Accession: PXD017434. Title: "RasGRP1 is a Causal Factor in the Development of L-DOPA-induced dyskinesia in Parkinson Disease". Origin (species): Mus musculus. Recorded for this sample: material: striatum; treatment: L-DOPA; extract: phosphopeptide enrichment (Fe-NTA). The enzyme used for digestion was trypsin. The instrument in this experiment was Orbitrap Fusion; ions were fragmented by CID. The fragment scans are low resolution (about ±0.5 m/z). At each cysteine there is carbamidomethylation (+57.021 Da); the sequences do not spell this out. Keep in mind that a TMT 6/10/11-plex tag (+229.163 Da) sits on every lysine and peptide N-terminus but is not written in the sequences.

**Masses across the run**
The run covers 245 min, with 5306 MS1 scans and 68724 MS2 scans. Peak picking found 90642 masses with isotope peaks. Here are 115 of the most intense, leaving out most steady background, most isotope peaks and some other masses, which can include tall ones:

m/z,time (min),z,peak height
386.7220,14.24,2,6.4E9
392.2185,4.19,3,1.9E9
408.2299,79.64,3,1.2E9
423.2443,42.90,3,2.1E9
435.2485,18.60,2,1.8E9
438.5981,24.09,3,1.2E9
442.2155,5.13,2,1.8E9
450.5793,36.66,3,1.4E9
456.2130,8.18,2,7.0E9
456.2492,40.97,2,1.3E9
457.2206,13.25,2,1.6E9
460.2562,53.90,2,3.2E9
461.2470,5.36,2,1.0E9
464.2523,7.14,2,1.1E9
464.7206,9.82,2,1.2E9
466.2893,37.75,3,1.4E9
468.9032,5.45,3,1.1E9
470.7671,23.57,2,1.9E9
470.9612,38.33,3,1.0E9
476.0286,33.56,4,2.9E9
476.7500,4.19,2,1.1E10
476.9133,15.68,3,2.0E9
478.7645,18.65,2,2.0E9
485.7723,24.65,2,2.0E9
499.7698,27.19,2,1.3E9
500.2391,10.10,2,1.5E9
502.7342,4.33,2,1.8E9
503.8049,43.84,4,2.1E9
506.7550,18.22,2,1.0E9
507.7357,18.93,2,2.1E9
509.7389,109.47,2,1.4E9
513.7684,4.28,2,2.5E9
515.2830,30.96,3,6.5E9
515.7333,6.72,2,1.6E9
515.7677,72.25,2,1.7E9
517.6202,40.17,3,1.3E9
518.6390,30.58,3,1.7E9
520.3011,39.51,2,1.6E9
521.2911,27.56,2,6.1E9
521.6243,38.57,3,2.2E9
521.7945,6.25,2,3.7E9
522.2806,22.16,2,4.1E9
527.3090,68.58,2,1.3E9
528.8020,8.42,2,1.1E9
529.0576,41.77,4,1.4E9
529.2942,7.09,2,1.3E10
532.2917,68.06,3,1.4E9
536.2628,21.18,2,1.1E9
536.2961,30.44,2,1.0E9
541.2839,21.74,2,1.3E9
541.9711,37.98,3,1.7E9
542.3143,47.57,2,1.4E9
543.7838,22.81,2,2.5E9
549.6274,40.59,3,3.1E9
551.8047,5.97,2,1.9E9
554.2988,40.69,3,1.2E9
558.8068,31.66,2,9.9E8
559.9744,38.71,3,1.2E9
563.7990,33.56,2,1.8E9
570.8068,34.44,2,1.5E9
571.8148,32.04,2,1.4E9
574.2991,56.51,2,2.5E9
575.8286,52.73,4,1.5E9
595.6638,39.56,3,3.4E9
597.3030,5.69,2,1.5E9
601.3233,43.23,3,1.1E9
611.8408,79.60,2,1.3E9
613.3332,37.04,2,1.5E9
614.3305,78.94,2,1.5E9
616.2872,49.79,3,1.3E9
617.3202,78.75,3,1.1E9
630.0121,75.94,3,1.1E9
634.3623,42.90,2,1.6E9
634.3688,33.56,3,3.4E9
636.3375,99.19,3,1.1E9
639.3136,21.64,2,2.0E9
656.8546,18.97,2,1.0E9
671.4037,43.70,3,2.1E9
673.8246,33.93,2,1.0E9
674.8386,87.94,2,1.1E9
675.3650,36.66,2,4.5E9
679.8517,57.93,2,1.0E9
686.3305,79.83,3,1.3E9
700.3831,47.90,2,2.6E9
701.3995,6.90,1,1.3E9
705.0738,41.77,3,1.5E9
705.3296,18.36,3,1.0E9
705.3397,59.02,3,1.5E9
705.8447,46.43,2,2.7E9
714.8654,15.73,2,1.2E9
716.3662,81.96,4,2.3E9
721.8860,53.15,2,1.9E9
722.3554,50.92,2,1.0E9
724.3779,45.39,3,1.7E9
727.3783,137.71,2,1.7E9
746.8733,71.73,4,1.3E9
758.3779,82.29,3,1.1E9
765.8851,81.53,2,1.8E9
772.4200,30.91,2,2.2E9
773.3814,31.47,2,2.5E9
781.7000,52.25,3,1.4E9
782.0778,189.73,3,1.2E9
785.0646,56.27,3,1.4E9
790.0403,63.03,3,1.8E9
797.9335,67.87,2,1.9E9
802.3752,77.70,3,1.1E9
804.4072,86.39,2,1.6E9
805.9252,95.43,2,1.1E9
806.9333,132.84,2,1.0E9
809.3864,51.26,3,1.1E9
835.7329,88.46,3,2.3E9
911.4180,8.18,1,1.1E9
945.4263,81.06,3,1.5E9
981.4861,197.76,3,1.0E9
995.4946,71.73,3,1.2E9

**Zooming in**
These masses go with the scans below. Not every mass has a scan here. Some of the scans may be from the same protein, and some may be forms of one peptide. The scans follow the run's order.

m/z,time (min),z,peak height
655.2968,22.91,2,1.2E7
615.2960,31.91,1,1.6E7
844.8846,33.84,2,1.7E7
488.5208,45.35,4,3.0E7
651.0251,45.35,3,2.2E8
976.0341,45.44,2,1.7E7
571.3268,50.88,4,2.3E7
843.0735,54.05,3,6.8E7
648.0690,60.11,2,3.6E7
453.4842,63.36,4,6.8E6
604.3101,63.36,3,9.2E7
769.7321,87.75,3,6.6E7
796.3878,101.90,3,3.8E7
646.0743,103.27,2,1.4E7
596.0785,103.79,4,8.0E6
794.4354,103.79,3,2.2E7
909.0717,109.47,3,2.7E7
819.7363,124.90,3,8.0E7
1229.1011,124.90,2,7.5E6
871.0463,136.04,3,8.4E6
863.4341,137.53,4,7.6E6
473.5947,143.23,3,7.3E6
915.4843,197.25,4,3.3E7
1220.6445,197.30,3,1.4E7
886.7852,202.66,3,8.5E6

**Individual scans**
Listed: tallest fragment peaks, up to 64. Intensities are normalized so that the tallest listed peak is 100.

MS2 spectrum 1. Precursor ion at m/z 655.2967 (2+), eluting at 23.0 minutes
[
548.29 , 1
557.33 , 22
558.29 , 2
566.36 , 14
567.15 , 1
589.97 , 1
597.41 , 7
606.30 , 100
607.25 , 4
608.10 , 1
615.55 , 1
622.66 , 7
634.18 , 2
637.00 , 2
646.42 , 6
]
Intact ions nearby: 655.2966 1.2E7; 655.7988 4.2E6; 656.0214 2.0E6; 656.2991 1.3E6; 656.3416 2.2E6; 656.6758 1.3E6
Hits:
#1 S(ph)RS(ph)LSGTGR, long shot, 20%
#2 S(ph)RSLS(ph)GTGR, long shot, 10%
#3 SRS(ph)LS(ph)GTGR, long shot, 10%
#4 SRSLS(ph)GT(ph)GR, long shot, 10%
Source protein: RIKEN cDNA 5031439G07 gene (5031439G07Rik, B1APX2), if the peptide is right
Annotated peaks, assuming the first:
606.30: p-H3PO4²⁺
646.42: p-H2O²⁺

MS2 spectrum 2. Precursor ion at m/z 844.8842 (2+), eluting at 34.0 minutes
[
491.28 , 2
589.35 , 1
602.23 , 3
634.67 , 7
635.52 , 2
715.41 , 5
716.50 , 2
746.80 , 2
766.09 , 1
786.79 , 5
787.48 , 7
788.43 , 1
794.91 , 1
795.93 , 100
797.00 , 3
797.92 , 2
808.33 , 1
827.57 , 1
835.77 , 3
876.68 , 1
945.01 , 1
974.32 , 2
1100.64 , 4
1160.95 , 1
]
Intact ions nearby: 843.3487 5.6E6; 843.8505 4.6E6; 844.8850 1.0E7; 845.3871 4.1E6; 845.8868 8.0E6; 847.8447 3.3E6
Hits: unidentified

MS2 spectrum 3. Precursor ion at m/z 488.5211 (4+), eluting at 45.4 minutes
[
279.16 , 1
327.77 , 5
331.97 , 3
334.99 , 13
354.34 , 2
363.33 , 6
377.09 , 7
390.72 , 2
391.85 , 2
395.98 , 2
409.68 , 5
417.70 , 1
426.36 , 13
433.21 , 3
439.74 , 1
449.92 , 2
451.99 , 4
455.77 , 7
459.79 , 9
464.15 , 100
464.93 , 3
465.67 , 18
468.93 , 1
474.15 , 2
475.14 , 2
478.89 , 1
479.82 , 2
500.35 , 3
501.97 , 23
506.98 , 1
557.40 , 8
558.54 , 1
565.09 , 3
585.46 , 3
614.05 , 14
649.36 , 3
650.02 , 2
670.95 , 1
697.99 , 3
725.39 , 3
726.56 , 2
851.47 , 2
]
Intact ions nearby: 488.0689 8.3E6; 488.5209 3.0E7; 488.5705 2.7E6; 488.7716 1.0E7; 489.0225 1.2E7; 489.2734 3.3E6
Hits:
#1 AAQGPAGS(ph)PDKGK, near certain, 99%
Source protein: SRC kinase signaling inhibitor 1 (Srcin1, Q9QWI6)
Annotated peaks:
395.98: y3²⁺
501.97: y5²⁺
585.46: y6²⁺
614.05: y7²⁺
697.99: y9²⁺
465.67: y9³⁺
500.35: b3
557.40: b4
725.39: b6
363.33: b6²⁺
565.09: y7-H3PO4²⁺
459.79: y9-H2O³⁺
851.47: b8-H3PO4
426.36: b8-H3PO4²⁺
464.15: p-H3PO4⁴⁺
558.54: b4 13C

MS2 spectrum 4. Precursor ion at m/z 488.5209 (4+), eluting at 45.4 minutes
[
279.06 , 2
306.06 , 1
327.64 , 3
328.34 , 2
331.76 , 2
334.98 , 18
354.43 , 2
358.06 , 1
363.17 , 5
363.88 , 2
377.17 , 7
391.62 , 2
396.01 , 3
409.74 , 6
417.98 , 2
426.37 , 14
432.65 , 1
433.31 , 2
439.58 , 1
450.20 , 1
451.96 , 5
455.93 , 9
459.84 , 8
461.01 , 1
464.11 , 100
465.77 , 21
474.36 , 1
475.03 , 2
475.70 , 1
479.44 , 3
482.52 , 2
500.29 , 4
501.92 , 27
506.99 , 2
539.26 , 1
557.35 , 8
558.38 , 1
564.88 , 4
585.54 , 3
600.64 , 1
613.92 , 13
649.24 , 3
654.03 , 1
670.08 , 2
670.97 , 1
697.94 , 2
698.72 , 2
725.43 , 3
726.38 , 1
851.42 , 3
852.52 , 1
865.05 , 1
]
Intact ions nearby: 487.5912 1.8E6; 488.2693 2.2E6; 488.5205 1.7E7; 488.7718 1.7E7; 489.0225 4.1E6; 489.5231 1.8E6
Same precursor as scan 3 and at about the same time. The peaks in common include that scan's b4, b6, b6²⁺, y3²⁺, y5²⁺, y6²⁺, y7²⁺ and y9³⁺.
Hits:
#1 AAQGPAGS(ph)PDKGK, near certain, 99%
Source protein: SRC kinase signaling inhibitor 1 (Srcin1, Q9QWI6)
Annotated peaks:
396.01: y3²⁺
501.92: y5²⁺
585.54: y6²⁺
613.92: y7²⁺
409.74: y7³⁺
465.77: y9³⁺
500.29: b3
557.35: b4
725.43: b6
363.17: b6²⁺
564.88: y7-H3PO4²⁺
851.42: b8-H3PO4
426.37: b8-H3PO4²⁺
464.11: p-H3PO4⁴⁺
558.38: b4 13C
726.38: b6 13C
852.52: b8-H3PO4 13C

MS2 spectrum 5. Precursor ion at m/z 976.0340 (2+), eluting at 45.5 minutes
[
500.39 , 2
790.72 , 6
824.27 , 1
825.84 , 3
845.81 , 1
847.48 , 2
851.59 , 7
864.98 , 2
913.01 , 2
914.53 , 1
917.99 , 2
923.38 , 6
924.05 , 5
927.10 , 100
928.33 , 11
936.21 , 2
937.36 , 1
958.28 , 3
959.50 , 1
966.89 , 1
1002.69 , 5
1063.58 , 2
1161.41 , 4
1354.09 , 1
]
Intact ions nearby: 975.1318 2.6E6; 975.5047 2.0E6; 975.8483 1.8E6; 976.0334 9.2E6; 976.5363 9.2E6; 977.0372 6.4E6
Hits:
#1 AAQGPAGS(ph)PDKGK, very likely, 90%
Source protein: SRC kinase signaling inhibitor 1 (Srcin1, Q9QWI6)
Annotated peaks:
1002.69: y5
825.84: y12²⁺
500.39: b3
1161.41: b10
851.59: b8-H3PO4
1063.58: b10-H3PO4
927.10: p-H3PO4²⁺

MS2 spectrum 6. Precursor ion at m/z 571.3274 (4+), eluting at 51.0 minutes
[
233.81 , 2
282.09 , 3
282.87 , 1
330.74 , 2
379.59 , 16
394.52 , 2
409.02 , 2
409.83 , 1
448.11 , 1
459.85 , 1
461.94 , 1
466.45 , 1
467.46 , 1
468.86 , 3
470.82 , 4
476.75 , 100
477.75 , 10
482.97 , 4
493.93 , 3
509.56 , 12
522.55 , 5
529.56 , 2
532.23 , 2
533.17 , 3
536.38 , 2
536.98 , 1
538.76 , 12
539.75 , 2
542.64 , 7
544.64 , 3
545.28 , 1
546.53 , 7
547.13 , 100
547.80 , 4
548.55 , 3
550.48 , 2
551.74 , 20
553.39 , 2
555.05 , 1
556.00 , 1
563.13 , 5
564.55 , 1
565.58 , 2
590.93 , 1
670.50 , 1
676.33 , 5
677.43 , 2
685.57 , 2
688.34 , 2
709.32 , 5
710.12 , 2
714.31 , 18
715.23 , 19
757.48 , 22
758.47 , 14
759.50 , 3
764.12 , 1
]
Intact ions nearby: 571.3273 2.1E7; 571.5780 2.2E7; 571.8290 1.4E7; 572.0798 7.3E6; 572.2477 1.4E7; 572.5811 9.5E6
Hits:
#1 TEKPSKS(ph)PPPPPPR, likely, 75%
#2 TEKPS(ph)KSPPPPPPR, long shot, 10%
Source protein: SRC kinase signaling inhibitor 1 (Srcin1, Q9QWI6)
Annotated peaks, assuming the first:
757.48: y7
379.59: y7²⁺
509.56: b7³⁺
714.31: b7-H3PO4²⁺
476.75: b7-H3PO4³⁺
547.13: p-H3PO4⁴⁺
758.47: y7 13C

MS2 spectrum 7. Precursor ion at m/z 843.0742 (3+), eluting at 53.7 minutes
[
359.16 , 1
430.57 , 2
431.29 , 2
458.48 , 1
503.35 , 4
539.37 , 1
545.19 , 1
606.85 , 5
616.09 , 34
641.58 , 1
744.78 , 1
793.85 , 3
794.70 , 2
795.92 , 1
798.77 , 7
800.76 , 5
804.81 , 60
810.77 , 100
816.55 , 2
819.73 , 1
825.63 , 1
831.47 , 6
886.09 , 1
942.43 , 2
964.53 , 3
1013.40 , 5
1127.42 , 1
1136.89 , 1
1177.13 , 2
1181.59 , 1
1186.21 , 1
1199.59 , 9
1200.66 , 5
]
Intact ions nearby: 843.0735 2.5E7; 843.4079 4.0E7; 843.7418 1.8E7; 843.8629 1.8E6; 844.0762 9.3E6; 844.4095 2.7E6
Hits:
#1 EVSGPNETSS(ph)PGSEKPSGSR, toss-up, 60%
#2 EVSGPNETS(ph)SPGSEKPSGSR, long shot, 15%
#3 EVSGPNET(ph)SSPGSEKPSGSR, long shot, 10%
Source protein: SRC kinase signaling inhibitor 1 (Srcin1, Q9QWI6)
Annotated peaks, assuming the first:
503.35: y5
616.09: y10²⁺
793.85: y13²⁺
1013.40: b15²⁺
606.85: y10-H2O²⁺
1199.59: b10-H3PO4
810.77: p-H3PO4³⁺
1200.66: b10-H3PO4 13C

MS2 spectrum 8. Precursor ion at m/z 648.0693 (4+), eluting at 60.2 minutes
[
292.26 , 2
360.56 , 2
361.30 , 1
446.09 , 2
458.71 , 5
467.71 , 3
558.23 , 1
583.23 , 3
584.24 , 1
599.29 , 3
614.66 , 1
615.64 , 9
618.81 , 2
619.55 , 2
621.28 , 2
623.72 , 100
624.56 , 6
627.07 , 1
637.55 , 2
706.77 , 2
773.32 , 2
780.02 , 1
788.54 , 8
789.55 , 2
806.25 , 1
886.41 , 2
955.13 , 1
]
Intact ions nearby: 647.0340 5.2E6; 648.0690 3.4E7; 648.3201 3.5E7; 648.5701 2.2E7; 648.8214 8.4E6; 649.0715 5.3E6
Hits:
#1 LSYAGGRPPSYAGS(ph)PVHHAAER, toss-up, 55%
#2 LSYAGGRPPS(ph)YAGSPVHHAAER, long shot, 25%
Source protein: SRC kinase signaling inhibitor 1 (Srcin1, Q9QWI6)
Annotated peaks, assuming the first:
583.23: y5
467.71: b7²⁺
788.54: b14-H3PO4²⁺
623.72: p-H3PO4⁴⁺
584.24: y5 13C

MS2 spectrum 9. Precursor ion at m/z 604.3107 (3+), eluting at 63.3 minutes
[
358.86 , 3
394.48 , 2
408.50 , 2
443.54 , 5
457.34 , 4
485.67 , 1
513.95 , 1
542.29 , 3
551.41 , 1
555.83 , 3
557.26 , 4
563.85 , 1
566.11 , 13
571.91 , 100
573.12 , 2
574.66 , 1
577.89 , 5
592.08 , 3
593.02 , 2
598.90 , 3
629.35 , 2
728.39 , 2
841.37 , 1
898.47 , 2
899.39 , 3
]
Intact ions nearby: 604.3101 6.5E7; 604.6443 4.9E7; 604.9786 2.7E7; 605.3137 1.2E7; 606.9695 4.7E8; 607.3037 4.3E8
Hits:
#1 RFS(ph)NVGLVHTSER, near certain, 99%
Source protein: SRC kinase signaling inhibitor 1 (Srcin1, Q9QWI6)
Annotated peaks:
629.35: y5
728.39: y6
898.47: y8
457.34: b5²⁺
542.29: b7²⁺
592.08: b8²⁺
358.86: b4-H3PO4²⁺
408.50: b5-H3PO4²⁺
571.91: p-H3PO4³⁺

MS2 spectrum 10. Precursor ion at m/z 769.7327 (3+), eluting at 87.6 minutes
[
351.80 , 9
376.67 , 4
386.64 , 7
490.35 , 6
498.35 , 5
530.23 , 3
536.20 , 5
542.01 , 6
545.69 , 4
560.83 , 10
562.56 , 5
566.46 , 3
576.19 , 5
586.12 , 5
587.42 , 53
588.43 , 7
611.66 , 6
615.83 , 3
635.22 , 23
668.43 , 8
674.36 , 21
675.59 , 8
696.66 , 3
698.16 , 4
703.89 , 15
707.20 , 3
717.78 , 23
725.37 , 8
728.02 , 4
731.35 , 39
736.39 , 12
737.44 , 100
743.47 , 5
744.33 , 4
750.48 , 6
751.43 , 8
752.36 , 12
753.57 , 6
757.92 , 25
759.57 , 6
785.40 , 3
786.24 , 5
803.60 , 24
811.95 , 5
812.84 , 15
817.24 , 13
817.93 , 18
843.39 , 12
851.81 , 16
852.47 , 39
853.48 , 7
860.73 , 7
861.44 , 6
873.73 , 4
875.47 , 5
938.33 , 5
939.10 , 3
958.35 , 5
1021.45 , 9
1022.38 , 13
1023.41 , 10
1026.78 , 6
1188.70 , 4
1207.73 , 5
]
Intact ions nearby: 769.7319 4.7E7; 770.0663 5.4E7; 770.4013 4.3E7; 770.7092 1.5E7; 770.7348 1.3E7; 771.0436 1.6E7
Hits:
#1 KDSGSS(ph)SVFAESPGGK, toss-up, 40%
#2 KDSGSSS(ph)VFAESPGGK, long shot, 20%
#3 KDSGS(ph)SSVFAESPGGK, long shot, 20%
#4 KDS(ph)GSSSVFAESPGGK, long shot, 15%
Source protein: SRC kinase signaling inhibitor 1 (Srcin1, Q9QWI6)
Annotated peaks, assuming the first:
490.35: y3
674.36: y5
1021.45: y8
560.83: y9²⁺
1207.73: y10
731.35: y12²⁺
351.80: b2²⁺
717.78: b9²⁺
817.24: b11²⁺
785.40: y6-H2O
1188.70: b8-H3PO4
668.43: b9-H3PO4²⁺
703.89: b10-H3PO4²⁺
587.42: y4 or b1
635.22: b8-H2O²⁺ or b8-NH3²⁺
803.60: y14²⁺ or y6
851.81: b12-H2O²⁺ or y15-H2O²⁺
737.44: p-H3PO4³⁺

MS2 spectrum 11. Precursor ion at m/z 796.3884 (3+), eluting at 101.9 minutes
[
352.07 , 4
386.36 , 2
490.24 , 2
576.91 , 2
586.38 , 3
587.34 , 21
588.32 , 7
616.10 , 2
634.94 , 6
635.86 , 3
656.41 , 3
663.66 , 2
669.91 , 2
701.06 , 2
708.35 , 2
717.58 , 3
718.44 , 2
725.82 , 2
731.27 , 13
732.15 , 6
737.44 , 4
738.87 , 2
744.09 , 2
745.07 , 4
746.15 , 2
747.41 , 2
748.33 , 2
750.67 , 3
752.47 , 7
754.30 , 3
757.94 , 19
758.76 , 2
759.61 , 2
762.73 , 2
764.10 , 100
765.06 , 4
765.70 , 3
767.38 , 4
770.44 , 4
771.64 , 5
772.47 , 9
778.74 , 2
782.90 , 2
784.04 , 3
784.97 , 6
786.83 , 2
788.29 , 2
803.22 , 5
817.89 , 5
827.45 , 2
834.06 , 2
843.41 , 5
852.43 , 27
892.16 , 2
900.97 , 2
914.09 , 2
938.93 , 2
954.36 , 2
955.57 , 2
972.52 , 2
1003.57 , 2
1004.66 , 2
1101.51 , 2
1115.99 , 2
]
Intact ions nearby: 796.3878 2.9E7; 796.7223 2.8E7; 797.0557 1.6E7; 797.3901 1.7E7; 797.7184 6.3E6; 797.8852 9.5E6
Hits:
#1 KDS(ph)GSSSVFAES(ph)PGGK, toss-up, 40%
#2 KDSGSS(ph)SVFAES(ph)PGGK, long shot, 20%
#3 KDSGS(ph)SSVFAES(ph)PGGK, long shot, 20%
#4 KDSGSSS(ph)VFAES(ph)PGGK, long shot, 15%
Source protein: SRC kinase signaling inhibitor 1 (Srcin1, Q9QWI6)
Annotated peaks, assuming the first:
754.30: y5
1101.51: y8
731.27: y12²⁺
843.41: y14²⁺
717.58: b9²⁺
656.41: y5-H3PO4
1003.57: y8-H3PO4
587.34: y4 or b1
764.10: p-H3PO4³⁺

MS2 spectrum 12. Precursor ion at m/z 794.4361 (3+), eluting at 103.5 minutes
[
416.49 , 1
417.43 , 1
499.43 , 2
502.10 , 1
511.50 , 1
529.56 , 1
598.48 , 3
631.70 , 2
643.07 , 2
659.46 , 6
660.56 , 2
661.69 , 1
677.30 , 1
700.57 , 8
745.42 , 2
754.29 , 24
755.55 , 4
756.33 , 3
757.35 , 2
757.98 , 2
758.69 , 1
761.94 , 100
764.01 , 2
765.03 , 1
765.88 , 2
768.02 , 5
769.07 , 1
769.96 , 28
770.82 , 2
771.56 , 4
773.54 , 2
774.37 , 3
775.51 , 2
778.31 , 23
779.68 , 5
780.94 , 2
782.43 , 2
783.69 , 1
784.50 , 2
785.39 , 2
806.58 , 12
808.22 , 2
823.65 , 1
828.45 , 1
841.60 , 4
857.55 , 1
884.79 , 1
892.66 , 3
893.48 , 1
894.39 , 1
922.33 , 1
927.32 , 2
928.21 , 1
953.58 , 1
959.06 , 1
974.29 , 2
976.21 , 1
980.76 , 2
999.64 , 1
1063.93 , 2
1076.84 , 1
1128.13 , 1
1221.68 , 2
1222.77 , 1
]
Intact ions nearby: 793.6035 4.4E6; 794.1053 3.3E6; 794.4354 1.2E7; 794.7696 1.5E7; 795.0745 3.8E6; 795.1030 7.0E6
Hits:
#1 AES(ph)EELEVQKPQVK, near certain, 99%
Source protein: SRC kinase signaling inhibitor 1 (Srcin1, Q9QWI6)
Annotated peaks:
700.57: y4
643.07: y7²⁺
761.94: p-H3PO4³⁺

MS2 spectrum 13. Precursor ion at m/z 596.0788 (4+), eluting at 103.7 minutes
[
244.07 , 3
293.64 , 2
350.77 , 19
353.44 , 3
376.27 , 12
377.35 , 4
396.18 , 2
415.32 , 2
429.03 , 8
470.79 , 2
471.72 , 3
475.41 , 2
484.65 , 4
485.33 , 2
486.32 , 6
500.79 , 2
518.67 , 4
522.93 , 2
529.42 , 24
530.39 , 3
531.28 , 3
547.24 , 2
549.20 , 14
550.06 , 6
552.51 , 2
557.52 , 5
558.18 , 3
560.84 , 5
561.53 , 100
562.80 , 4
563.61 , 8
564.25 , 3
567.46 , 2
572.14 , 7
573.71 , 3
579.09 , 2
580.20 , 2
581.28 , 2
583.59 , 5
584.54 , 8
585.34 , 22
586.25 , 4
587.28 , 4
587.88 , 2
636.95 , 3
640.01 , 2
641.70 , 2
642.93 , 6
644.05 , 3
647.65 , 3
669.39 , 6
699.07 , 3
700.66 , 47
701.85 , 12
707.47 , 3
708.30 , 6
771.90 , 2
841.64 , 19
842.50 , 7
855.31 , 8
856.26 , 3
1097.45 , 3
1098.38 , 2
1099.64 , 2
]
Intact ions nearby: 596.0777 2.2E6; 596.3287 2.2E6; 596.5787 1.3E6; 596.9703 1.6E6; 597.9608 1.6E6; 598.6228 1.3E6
Hits:
#1 AES(ph)EELEVQKPQVK, near certain, 99%
Source protein: SRC kinase signaling inhibitor 1 (Srcin1, Q9QWI6)
Annotated peaks:
376.27: y1
475.41: y2
700.66: y4
350.77: y4²⁺
529.42: y5²⁺
642.93: y7²⁺
707.47: y8²⁺
855.31: b5
1097.45: b7
549.20: b7²⁺
841.64: b10²⁺
585.34: y3-H2O
708.30: b4-H2O
377.35: y1 13C
586.25: y3-H2O 13C
701.85: y4 13C
856.26: b5 13C
1098.38: b7 13C

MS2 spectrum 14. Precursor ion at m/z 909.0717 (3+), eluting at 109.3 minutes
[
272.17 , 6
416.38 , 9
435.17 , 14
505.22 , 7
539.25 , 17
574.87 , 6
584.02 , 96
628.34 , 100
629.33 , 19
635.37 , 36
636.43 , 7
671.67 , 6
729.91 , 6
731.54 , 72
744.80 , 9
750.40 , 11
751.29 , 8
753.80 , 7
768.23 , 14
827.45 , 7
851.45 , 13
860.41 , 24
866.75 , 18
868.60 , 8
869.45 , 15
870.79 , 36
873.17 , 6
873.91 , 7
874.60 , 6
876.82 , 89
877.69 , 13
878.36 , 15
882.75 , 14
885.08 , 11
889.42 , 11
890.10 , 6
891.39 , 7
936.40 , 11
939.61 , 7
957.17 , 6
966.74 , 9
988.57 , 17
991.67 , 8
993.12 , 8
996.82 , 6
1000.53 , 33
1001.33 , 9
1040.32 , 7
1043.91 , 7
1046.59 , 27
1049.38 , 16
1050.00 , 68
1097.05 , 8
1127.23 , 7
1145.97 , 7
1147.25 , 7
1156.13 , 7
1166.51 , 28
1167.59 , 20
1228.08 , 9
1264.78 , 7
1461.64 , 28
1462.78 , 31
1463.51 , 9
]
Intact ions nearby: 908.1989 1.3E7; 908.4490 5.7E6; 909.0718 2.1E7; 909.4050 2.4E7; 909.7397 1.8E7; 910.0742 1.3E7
Hits:
#1 GEPDPERSS(ph)PPMLSADDAEYPR, likely, 70%
#2 GEPDPERS(ph)SPPMLSADDAEYPR, long shot, 25%
Source protein: SRC kinase signaling inhibitor 1 (Srcin1, Q9QWI6)
Annotated peaks, assuming the first:
272.17: y2
435.17: y3
635.37: y5
750.40: y6
936.40: y8
1461.64: y13
731.54: y13²⁺
1049.38: y18²⁺
416.38: b2
628.34: b4
1264.78: b9
729.91: b11²⁺
988.57: b16²⁺
1145.97: b19²⁺
1166.51: b9-H3PO4
584.02: b9-H3PO4²⁺
939.61: b16-H3PO4²⁺
996.82: b17-H3PO4²⁺
1097.05: b19-H3PO4²⁺
1000.53: y18-H3PO4²⁺ or y17²⁺
876.82: p-H3PO4³⁺
629.33: b4 13C
636.43: y5 13C
1167.59: b9-H3PO4 13C
1462.78: y13 13C

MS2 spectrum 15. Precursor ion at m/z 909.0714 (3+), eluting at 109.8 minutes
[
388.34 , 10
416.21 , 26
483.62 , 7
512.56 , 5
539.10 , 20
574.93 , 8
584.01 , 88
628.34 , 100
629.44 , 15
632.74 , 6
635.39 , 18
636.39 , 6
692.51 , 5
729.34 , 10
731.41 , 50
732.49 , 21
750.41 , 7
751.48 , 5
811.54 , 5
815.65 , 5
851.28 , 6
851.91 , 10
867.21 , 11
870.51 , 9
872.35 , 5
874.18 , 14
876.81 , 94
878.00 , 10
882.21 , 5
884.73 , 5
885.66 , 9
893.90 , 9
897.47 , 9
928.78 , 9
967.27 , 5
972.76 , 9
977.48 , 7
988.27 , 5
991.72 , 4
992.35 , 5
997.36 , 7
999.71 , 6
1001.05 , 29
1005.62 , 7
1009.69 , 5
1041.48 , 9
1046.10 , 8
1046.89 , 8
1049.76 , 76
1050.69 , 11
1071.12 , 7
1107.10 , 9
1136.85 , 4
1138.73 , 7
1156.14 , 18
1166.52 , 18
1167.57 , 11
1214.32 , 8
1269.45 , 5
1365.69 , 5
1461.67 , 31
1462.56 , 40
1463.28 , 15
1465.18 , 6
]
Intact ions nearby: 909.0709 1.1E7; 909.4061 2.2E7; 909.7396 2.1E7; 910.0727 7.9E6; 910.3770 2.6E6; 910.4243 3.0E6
Hits:
#1 GEPDPERSS(ph)PPMLSADDAEYPR, very likely, 85%
#2 GEPDPERS(ph)SPPMLSADDAEYPR, long shot, 15%
Source protein: SRC kinase signaling inhibitor 1 (Srcin1, Q9QWI6)
Annotated peaks, assuming the first:
635.39: y5
750.41: y6
1461.67: y13
731.41: y13²⁺
1001.05: y17²⁺
1049.76: y18²⁺
1107.10: y19²⁺
416.21: b2
628.34: b4
851.91: b13²⁺
1046.10: b17²⁺
1166.52: b9-H3PO4
584.01: b9-H3PO4²⁺
882.21: b15-H3PO4²⁺
997.36: b17-H3PO4²⁺
388.34: a2
876.81: p-H3PO4³⁺
629.44: b4 13C
636.39: y5 13C
1167.57: b9-H3PO4 13C

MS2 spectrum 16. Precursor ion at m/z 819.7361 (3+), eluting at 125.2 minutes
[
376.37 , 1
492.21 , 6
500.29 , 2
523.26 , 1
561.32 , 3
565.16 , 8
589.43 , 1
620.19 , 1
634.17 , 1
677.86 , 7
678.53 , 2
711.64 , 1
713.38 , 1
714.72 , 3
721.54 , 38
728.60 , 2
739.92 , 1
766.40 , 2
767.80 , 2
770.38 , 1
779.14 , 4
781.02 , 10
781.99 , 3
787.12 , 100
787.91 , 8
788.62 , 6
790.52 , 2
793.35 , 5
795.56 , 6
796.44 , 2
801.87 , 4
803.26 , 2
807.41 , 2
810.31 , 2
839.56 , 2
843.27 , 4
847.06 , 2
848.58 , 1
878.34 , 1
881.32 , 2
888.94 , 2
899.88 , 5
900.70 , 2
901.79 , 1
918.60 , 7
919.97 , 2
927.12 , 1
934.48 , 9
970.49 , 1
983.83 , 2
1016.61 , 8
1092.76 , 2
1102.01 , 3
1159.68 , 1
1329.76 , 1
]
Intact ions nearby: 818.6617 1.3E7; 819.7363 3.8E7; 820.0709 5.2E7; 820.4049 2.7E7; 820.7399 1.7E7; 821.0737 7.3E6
Hits:
#1 FDS(ph)LEDSPEEREPLQK, near certain, 99%
Source protein: Succinate dehydrogenase assembly factor 4, mitochondrial (Sdhaf4, Q8BTE0)
Annotated peaks:
714.72: y4
500.29: y6²⁺
565.16: y7²⁺
677.86: y9²⁺
721.54: y10²⁺
779.14: y11²⁺
492.21: b2
1016.61: b6
934.48: y14-H3PO4²⁺
561.32: b3-H3PO4
918.60: b6-H3PO4
787.12: p-H3PO4³⁺

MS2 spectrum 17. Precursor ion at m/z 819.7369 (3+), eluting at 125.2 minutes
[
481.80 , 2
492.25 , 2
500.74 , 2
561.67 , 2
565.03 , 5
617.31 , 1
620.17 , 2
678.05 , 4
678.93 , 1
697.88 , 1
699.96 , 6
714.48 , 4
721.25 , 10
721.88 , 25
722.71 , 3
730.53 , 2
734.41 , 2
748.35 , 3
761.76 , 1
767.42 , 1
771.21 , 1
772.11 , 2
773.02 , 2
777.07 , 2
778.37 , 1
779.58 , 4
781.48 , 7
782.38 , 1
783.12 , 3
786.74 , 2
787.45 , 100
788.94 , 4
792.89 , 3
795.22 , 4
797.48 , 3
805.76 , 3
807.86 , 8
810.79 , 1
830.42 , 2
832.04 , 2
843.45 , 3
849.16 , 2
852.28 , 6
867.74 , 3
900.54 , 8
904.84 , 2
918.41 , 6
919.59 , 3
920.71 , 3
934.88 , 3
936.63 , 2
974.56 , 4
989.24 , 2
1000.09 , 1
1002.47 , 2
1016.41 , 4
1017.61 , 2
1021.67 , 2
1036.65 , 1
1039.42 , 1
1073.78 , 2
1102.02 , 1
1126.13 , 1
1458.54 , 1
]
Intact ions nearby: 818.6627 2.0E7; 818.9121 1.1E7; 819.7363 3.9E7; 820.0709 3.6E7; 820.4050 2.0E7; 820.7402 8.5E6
Same precursor as scan 16 and at about the same time. Recurring here: that scan's b2, b6, y4, y7²⁺, y9²⁺ and y10²⁺.
Hits:
#1 FDS(ph)LEDSPEEREPLQK, very likely, 95%
Source protein: Succinate dehydrogenase assembly factor 4, mitochondrial (Sdhaf4, Q8BTE0)
Annotated peaks:
714.48: y4
565.03: y7²⁺
678.05: y9²⁺
721.88: y10²⁺
492.25: b2
1016.41: b6
807.86: b11²⁺
918.41: b6-H3PO4
787.45: p-H3PO4³⁺
919.59: b6-H3PO4 13C

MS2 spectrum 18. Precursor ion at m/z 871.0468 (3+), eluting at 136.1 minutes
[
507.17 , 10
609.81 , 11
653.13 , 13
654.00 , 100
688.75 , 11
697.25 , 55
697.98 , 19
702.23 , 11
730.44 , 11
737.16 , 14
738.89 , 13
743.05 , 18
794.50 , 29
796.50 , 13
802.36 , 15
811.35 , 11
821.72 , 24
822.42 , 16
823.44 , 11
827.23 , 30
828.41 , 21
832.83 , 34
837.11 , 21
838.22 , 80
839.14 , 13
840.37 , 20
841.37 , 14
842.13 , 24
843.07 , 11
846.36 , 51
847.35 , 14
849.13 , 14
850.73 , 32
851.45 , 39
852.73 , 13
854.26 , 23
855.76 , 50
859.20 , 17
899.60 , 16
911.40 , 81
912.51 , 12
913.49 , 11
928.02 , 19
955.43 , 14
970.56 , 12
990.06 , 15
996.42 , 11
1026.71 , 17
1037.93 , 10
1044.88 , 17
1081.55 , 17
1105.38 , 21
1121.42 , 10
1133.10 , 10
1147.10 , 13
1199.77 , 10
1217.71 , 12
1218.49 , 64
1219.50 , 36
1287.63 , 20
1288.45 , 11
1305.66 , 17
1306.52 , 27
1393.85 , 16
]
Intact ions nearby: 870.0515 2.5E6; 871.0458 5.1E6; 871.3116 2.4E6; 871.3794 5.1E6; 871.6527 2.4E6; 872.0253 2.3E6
Hits:
#1 DTT(ph)SFEDISPQGISDDSSTGSR, long shot, 30%
#2 DTTS(ph)FEDISPQGISDDSSTGSR, long shot, 30%
#3 DT(ph)TSFEDISPQGISDDSSTGSR, long shot, 30%
Source protein: Girdin (Ccdc88a, Q5SNZ0)
Annotated peaks, assuming the first:
507.17: y5
911.40: y9
1081.55: y11
1306.52: y13
654.00: y13²⁺
697.25: y14²⁺
811.35: y16²⁺
1105.38: b7
1218.49: b8
1305.66: b9
794.50: b12²⁺
850.73: b13²⁺
1147.10: b19²⁺
838.22: p-H3PO4³⁺
912.51: y9 13C
1219.50: b8 13C

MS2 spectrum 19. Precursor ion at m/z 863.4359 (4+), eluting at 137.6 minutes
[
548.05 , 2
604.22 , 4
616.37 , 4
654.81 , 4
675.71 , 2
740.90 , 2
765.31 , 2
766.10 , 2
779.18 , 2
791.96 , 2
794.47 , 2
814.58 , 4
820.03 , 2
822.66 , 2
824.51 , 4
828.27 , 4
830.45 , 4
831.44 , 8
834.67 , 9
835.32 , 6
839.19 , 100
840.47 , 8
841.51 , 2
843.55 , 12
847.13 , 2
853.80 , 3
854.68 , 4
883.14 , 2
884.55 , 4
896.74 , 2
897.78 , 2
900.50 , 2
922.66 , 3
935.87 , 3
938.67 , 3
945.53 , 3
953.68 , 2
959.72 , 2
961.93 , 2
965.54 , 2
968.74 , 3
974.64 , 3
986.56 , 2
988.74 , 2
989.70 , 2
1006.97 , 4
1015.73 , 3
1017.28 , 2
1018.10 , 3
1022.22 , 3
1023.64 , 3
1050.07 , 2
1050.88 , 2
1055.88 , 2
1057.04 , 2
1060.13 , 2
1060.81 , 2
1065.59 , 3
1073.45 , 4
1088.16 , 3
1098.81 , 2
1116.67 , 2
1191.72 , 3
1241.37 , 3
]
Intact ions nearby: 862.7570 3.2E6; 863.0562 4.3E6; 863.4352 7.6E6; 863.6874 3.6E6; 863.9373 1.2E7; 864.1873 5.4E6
Hits:
#1 AVSEVVRPAS(ph)TPPIMASAIKDEDDEER, toss-up, 55%
#2 AVSEVVRPAST(ph)PPIMASAIKDEDDEER, long shot, 25%
#3 AVSEVVRPASTPPIMAS(ph)AIKDEDDEER, long shot, 15%
Source protein: SRC kinase signaling inhibitor 1 (Srcin1, Q9QWI6)
Annotated peaks, assuming the first:
616.37: b4
814.58: b6
988.74: b18-H3PO4²⁺
839.19: p-H3PO4⁴⁺

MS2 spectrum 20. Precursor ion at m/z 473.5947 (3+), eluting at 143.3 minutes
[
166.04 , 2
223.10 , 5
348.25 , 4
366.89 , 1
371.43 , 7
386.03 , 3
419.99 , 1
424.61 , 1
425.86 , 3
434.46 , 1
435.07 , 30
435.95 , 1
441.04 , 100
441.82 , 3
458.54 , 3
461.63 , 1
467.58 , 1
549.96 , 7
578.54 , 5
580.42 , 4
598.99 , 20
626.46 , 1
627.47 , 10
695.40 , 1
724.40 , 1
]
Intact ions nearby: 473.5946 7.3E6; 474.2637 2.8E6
Hits:
#1 T(ph)LSIDKGF, toss-up, 60%
#2 TLS(ph)IDKGF, toss-up, 40%
Source protein: ATP-dependent 6-phosphofructokinase, liver type (Pfkl, P12382)
Annotated peaks, assuming the first:
166.04: y1
223.10: y2
580.42: y3
695.40: y4
348.25: y4²⁺
724.40: b4
598.99: b6²⁺
627.47: b7²⁺
626.46: b4-H3PO4
371.43: b5-H3PO4²⁺
549.96: b6-H3PO4²⁺
578.54: b7-H3PO4²⁺
441.04: p-H3PO4³⁺

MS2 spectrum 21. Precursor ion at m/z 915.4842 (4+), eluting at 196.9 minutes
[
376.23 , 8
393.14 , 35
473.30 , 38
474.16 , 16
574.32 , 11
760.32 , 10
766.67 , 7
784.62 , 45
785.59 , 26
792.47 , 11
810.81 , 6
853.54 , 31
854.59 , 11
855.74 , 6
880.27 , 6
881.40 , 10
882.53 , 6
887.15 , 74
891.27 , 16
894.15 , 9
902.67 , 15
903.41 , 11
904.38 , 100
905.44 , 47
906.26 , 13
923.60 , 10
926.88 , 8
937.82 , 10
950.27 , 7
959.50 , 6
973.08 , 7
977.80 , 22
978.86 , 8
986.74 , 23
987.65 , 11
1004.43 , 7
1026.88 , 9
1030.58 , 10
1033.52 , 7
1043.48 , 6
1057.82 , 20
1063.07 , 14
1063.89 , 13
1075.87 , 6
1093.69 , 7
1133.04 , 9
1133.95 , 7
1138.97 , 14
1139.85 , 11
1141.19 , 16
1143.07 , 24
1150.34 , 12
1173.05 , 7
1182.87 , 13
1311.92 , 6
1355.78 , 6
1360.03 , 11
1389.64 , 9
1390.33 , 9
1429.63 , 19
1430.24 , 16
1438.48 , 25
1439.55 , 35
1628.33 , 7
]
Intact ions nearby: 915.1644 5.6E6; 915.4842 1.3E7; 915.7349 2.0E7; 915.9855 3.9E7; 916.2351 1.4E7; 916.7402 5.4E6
Hits:
#1 GLDFEIPPPSPPLNLHELSGPAEGT(ph)PLTPK, long shot, 35%
#2 GLDFEIPPPSPPLNLHELS(ph)GPAEGTPLTPK, long shot, 30%
#3 GLDFEIPPPS(ph)PPLNLHELSGPAEGTPLTPK, long shot, 20%
Source protein: SRC kinase signaling inhibitor 1 (Srcin1, Q9QWI6)
Annotated peaks, assuming the first:
376.23: y1
473.30: y2
574.32: y3
784.62: y5
393.14: y5²⁺
853.54: y14²⁺
887.15: y23³⁺
904.38: b6
977.80: b16²⁺
1438.48: b25²⁺
766.67: y5-H2O
1004.43: y7-H2O
986.74: y17-H3PO4²⁺
1133.04: b19-H2O²⁺
1389.64: b25-H3PO4²⁺
1429.63: b25-NH3²⁺ or b25-H2O²⁺
891.27: p-H3PO4⁴⁺
474.16: y2 13C
785.59: y5 13C
905.44: b6 13C

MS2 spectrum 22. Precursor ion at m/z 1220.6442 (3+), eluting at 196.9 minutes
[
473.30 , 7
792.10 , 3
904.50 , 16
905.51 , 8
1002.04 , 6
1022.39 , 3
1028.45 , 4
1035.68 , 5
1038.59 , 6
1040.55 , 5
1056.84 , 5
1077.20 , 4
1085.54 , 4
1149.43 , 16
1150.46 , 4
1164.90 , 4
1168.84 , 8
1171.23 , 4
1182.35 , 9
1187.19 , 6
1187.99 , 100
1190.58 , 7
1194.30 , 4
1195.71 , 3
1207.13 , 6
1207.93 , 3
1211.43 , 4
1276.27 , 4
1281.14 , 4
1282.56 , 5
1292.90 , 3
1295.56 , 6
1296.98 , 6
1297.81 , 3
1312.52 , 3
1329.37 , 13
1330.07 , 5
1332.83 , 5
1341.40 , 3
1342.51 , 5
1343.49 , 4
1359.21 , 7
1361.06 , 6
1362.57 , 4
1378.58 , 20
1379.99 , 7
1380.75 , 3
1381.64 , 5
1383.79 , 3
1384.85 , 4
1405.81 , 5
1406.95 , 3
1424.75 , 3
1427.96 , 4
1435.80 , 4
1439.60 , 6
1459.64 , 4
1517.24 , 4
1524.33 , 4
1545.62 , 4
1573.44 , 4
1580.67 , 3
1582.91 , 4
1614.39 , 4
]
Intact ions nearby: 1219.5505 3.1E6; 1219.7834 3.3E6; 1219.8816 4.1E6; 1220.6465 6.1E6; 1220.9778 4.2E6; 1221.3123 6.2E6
Hits:
#1 GLDFEIPPPS(ph)PPLNLHELSGPAEGTPLTPK via the M+1 peak, likely, 65%
#2 GLDFEIPPPSPPLNLHELSGPAEGT(ph)PLTPK via the M+1 peak, long shot, 10%
#3 GLDFEIPPPSPPLNLHELSGPAEGTPLT(ph)PK via the M+1 peak, long shot, 5%
Source protein: SRC kinase signaling inhibitor 1 (Srcin1, Q9QWI6), if the peptide is right
Annotated peaks, assuming the first:
473.30: y2
1296.98: y11
1383.79: y12
1149.43: y20²⁺
1378.58: y24²⁺
904.50: b6
1195.71: b9
1182.35: b19²⁺
1329.37: y24-H3PO4²⁺
1187.99: p-H3PO4³⁺
905.51: b6 13C
1297.81: y11 13C

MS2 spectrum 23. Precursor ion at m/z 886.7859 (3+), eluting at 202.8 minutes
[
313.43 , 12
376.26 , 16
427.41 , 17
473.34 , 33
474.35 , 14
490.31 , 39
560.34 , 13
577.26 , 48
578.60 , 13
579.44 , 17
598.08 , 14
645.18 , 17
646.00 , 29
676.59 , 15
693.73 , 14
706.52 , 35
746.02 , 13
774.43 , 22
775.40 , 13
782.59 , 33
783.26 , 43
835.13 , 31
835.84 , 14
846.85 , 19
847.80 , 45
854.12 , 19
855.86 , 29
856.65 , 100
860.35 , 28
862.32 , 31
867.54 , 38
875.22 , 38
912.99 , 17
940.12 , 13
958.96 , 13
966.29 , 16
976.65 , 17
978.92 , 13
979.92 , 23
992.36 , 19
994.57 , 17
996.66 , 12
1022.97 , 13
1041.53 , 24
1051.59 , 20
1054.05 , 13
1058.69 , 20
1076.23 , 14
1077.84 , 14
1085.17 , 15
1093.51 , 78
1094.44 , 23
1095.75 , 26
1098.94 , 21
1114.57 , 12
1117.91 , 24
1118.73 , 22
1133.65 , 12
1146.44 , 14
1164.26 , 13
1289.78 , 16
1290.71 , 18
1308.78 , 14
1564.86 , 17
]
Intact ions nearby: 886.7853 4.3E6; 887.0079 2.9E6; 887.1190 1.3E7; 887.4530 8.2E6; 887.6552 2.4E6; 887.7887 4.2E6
Hits:
#1 AGS(ph)PGSEVVTLQQFLEESNK, very likely, 85%
#2 AGSPGS(ph)EVVTLQQFLEESNK, long shot, 10%
Source protein: Girdin (Ccdc88a, Q5SNZ0)
Annotated peaks, assuming the first:
376.26: y1
490.31: y2
577.26: y3
706.52: y4
835.13: y5
1095.75: y7
676.59: y9²⁺
783.26: y11²⁺
994.57: b8
1093.51: b9
598.08: b10²⁺
782.59: b13²⁺
855.86: b14²⁺
1041.53: b17²⁺
1085.17: b18²⁺
560.34: y3-NH3
1058.69: y17-H2O²⁺
992.36: b17-H3PO4²⁺
1076.23: b18-H2O²⁺
854.12: p-H3PO4³⁺
1094.44: b9 13C

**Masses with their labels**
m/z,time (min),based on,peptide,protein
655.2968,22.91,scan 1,S(ph)RS(ph)LSGTGR (only a guess),"RIKEN cDNA 5031439G07 gene (B1APX2), if the peptide is right"
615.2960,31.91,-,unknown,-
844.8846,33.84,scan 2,unknown,-
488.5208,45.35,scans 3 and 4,AAQGPAGS(ph)PDKGK,Srcin1
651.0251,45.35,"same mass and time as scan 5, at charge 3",AAQGPAGS(ph)PDKGK,Srcin1
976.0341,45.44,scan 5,AAQGPAGS(ph)PDKGK,Srcin1
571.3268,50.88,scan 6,TEKPSKS(ph)PPPPPPR (site uncertain),Srcin1
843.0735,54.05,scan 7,EVSGPNETSS(ph)PGSEKPSGSR (site uncertain),Srcin1
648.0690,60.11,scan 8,LSYAGGRPPSYAGS(ph)PVHHAAER (site uncertain),Srcin1
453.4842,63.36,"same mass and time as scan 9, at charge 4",RFS(ph)NVGLVHTSER,Srcin1
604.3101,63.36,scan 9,RFS(ph)NVGLVHTSER,Srcin1
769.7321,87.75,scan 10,KDSGSS(ph)SVFAESPGGK (site uncertain),Srcin1
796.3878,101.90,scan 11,KDS(ph)GSSSVFAES(ph)PGGK (site uncertain),Srcin1
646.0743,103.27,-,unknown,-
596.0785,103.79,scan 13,AES(ph)EELEVQKPQVK,Srcin1
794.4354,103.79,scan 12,AES(ph)EELEVQKPQVK,Srcin1
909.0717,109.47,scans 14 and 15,GEPDPERSS(ph)PPMLSADDAEYPR (site uncertain),Srcin1
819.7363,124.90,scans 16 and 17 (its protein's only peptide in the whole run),FDS(ph)LEDSPEEREPLQK,Sdhaf4 (rests on one peptide)
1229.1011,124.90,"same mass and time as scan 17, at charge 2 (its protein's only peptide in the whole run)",FDS(ph)LEDSPEEREPLQK,Sdhaf4 (rests on one peptide)
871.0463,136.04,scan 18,DTT(ph)SFEDISPQGISDDSSTGSR (site uncertain),Ccdc88a
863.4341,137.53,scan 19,AVSEVVRPAS(ph)TPPIMASAIKDEDDEER (site uncertain),Srcin1
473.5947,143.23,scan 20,T(ph)LSIDKGF (site uncertain),Pfkl
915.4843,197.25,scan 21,GLDFEIPPPSPPLNLHELSGPAEGT(ph)PLTPK (site uncertain),Srcin1
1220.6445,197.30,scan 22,GLDFEIPPPS(ph)PPLNLHELSGPAEGTPLTPK via the M+1 peak (uncertain),"Srcin1, if the peptide is right"
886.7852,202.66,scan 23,AGS(ph)PGSEVVTLQQFLEESNK (site uncertain),Ccdc88a

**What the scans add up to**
- Scans 3, 4, 5, 6, 7, 8, 9, 10, 11, 12, 13, 14, 15, 19 and 21: 10 peptides of SRC kinase signaling inhibitor 1 (Srcin1, Q9QWI6). These scans cover residues 39-60, 77-89, 398-419, 577-592, 924-953, 1064-1077, 1108-1121, 1125-1151, 1178-1190 and 1213-1232 of its 1250 residues. Scan 22 may belong here too.
- Scans 18 and 23: 2 peptides of Girdin (Ccdc88a, Q5SNZ0). These scans cover residues 1559-1580 and 1675-1694 of its 1873 residues.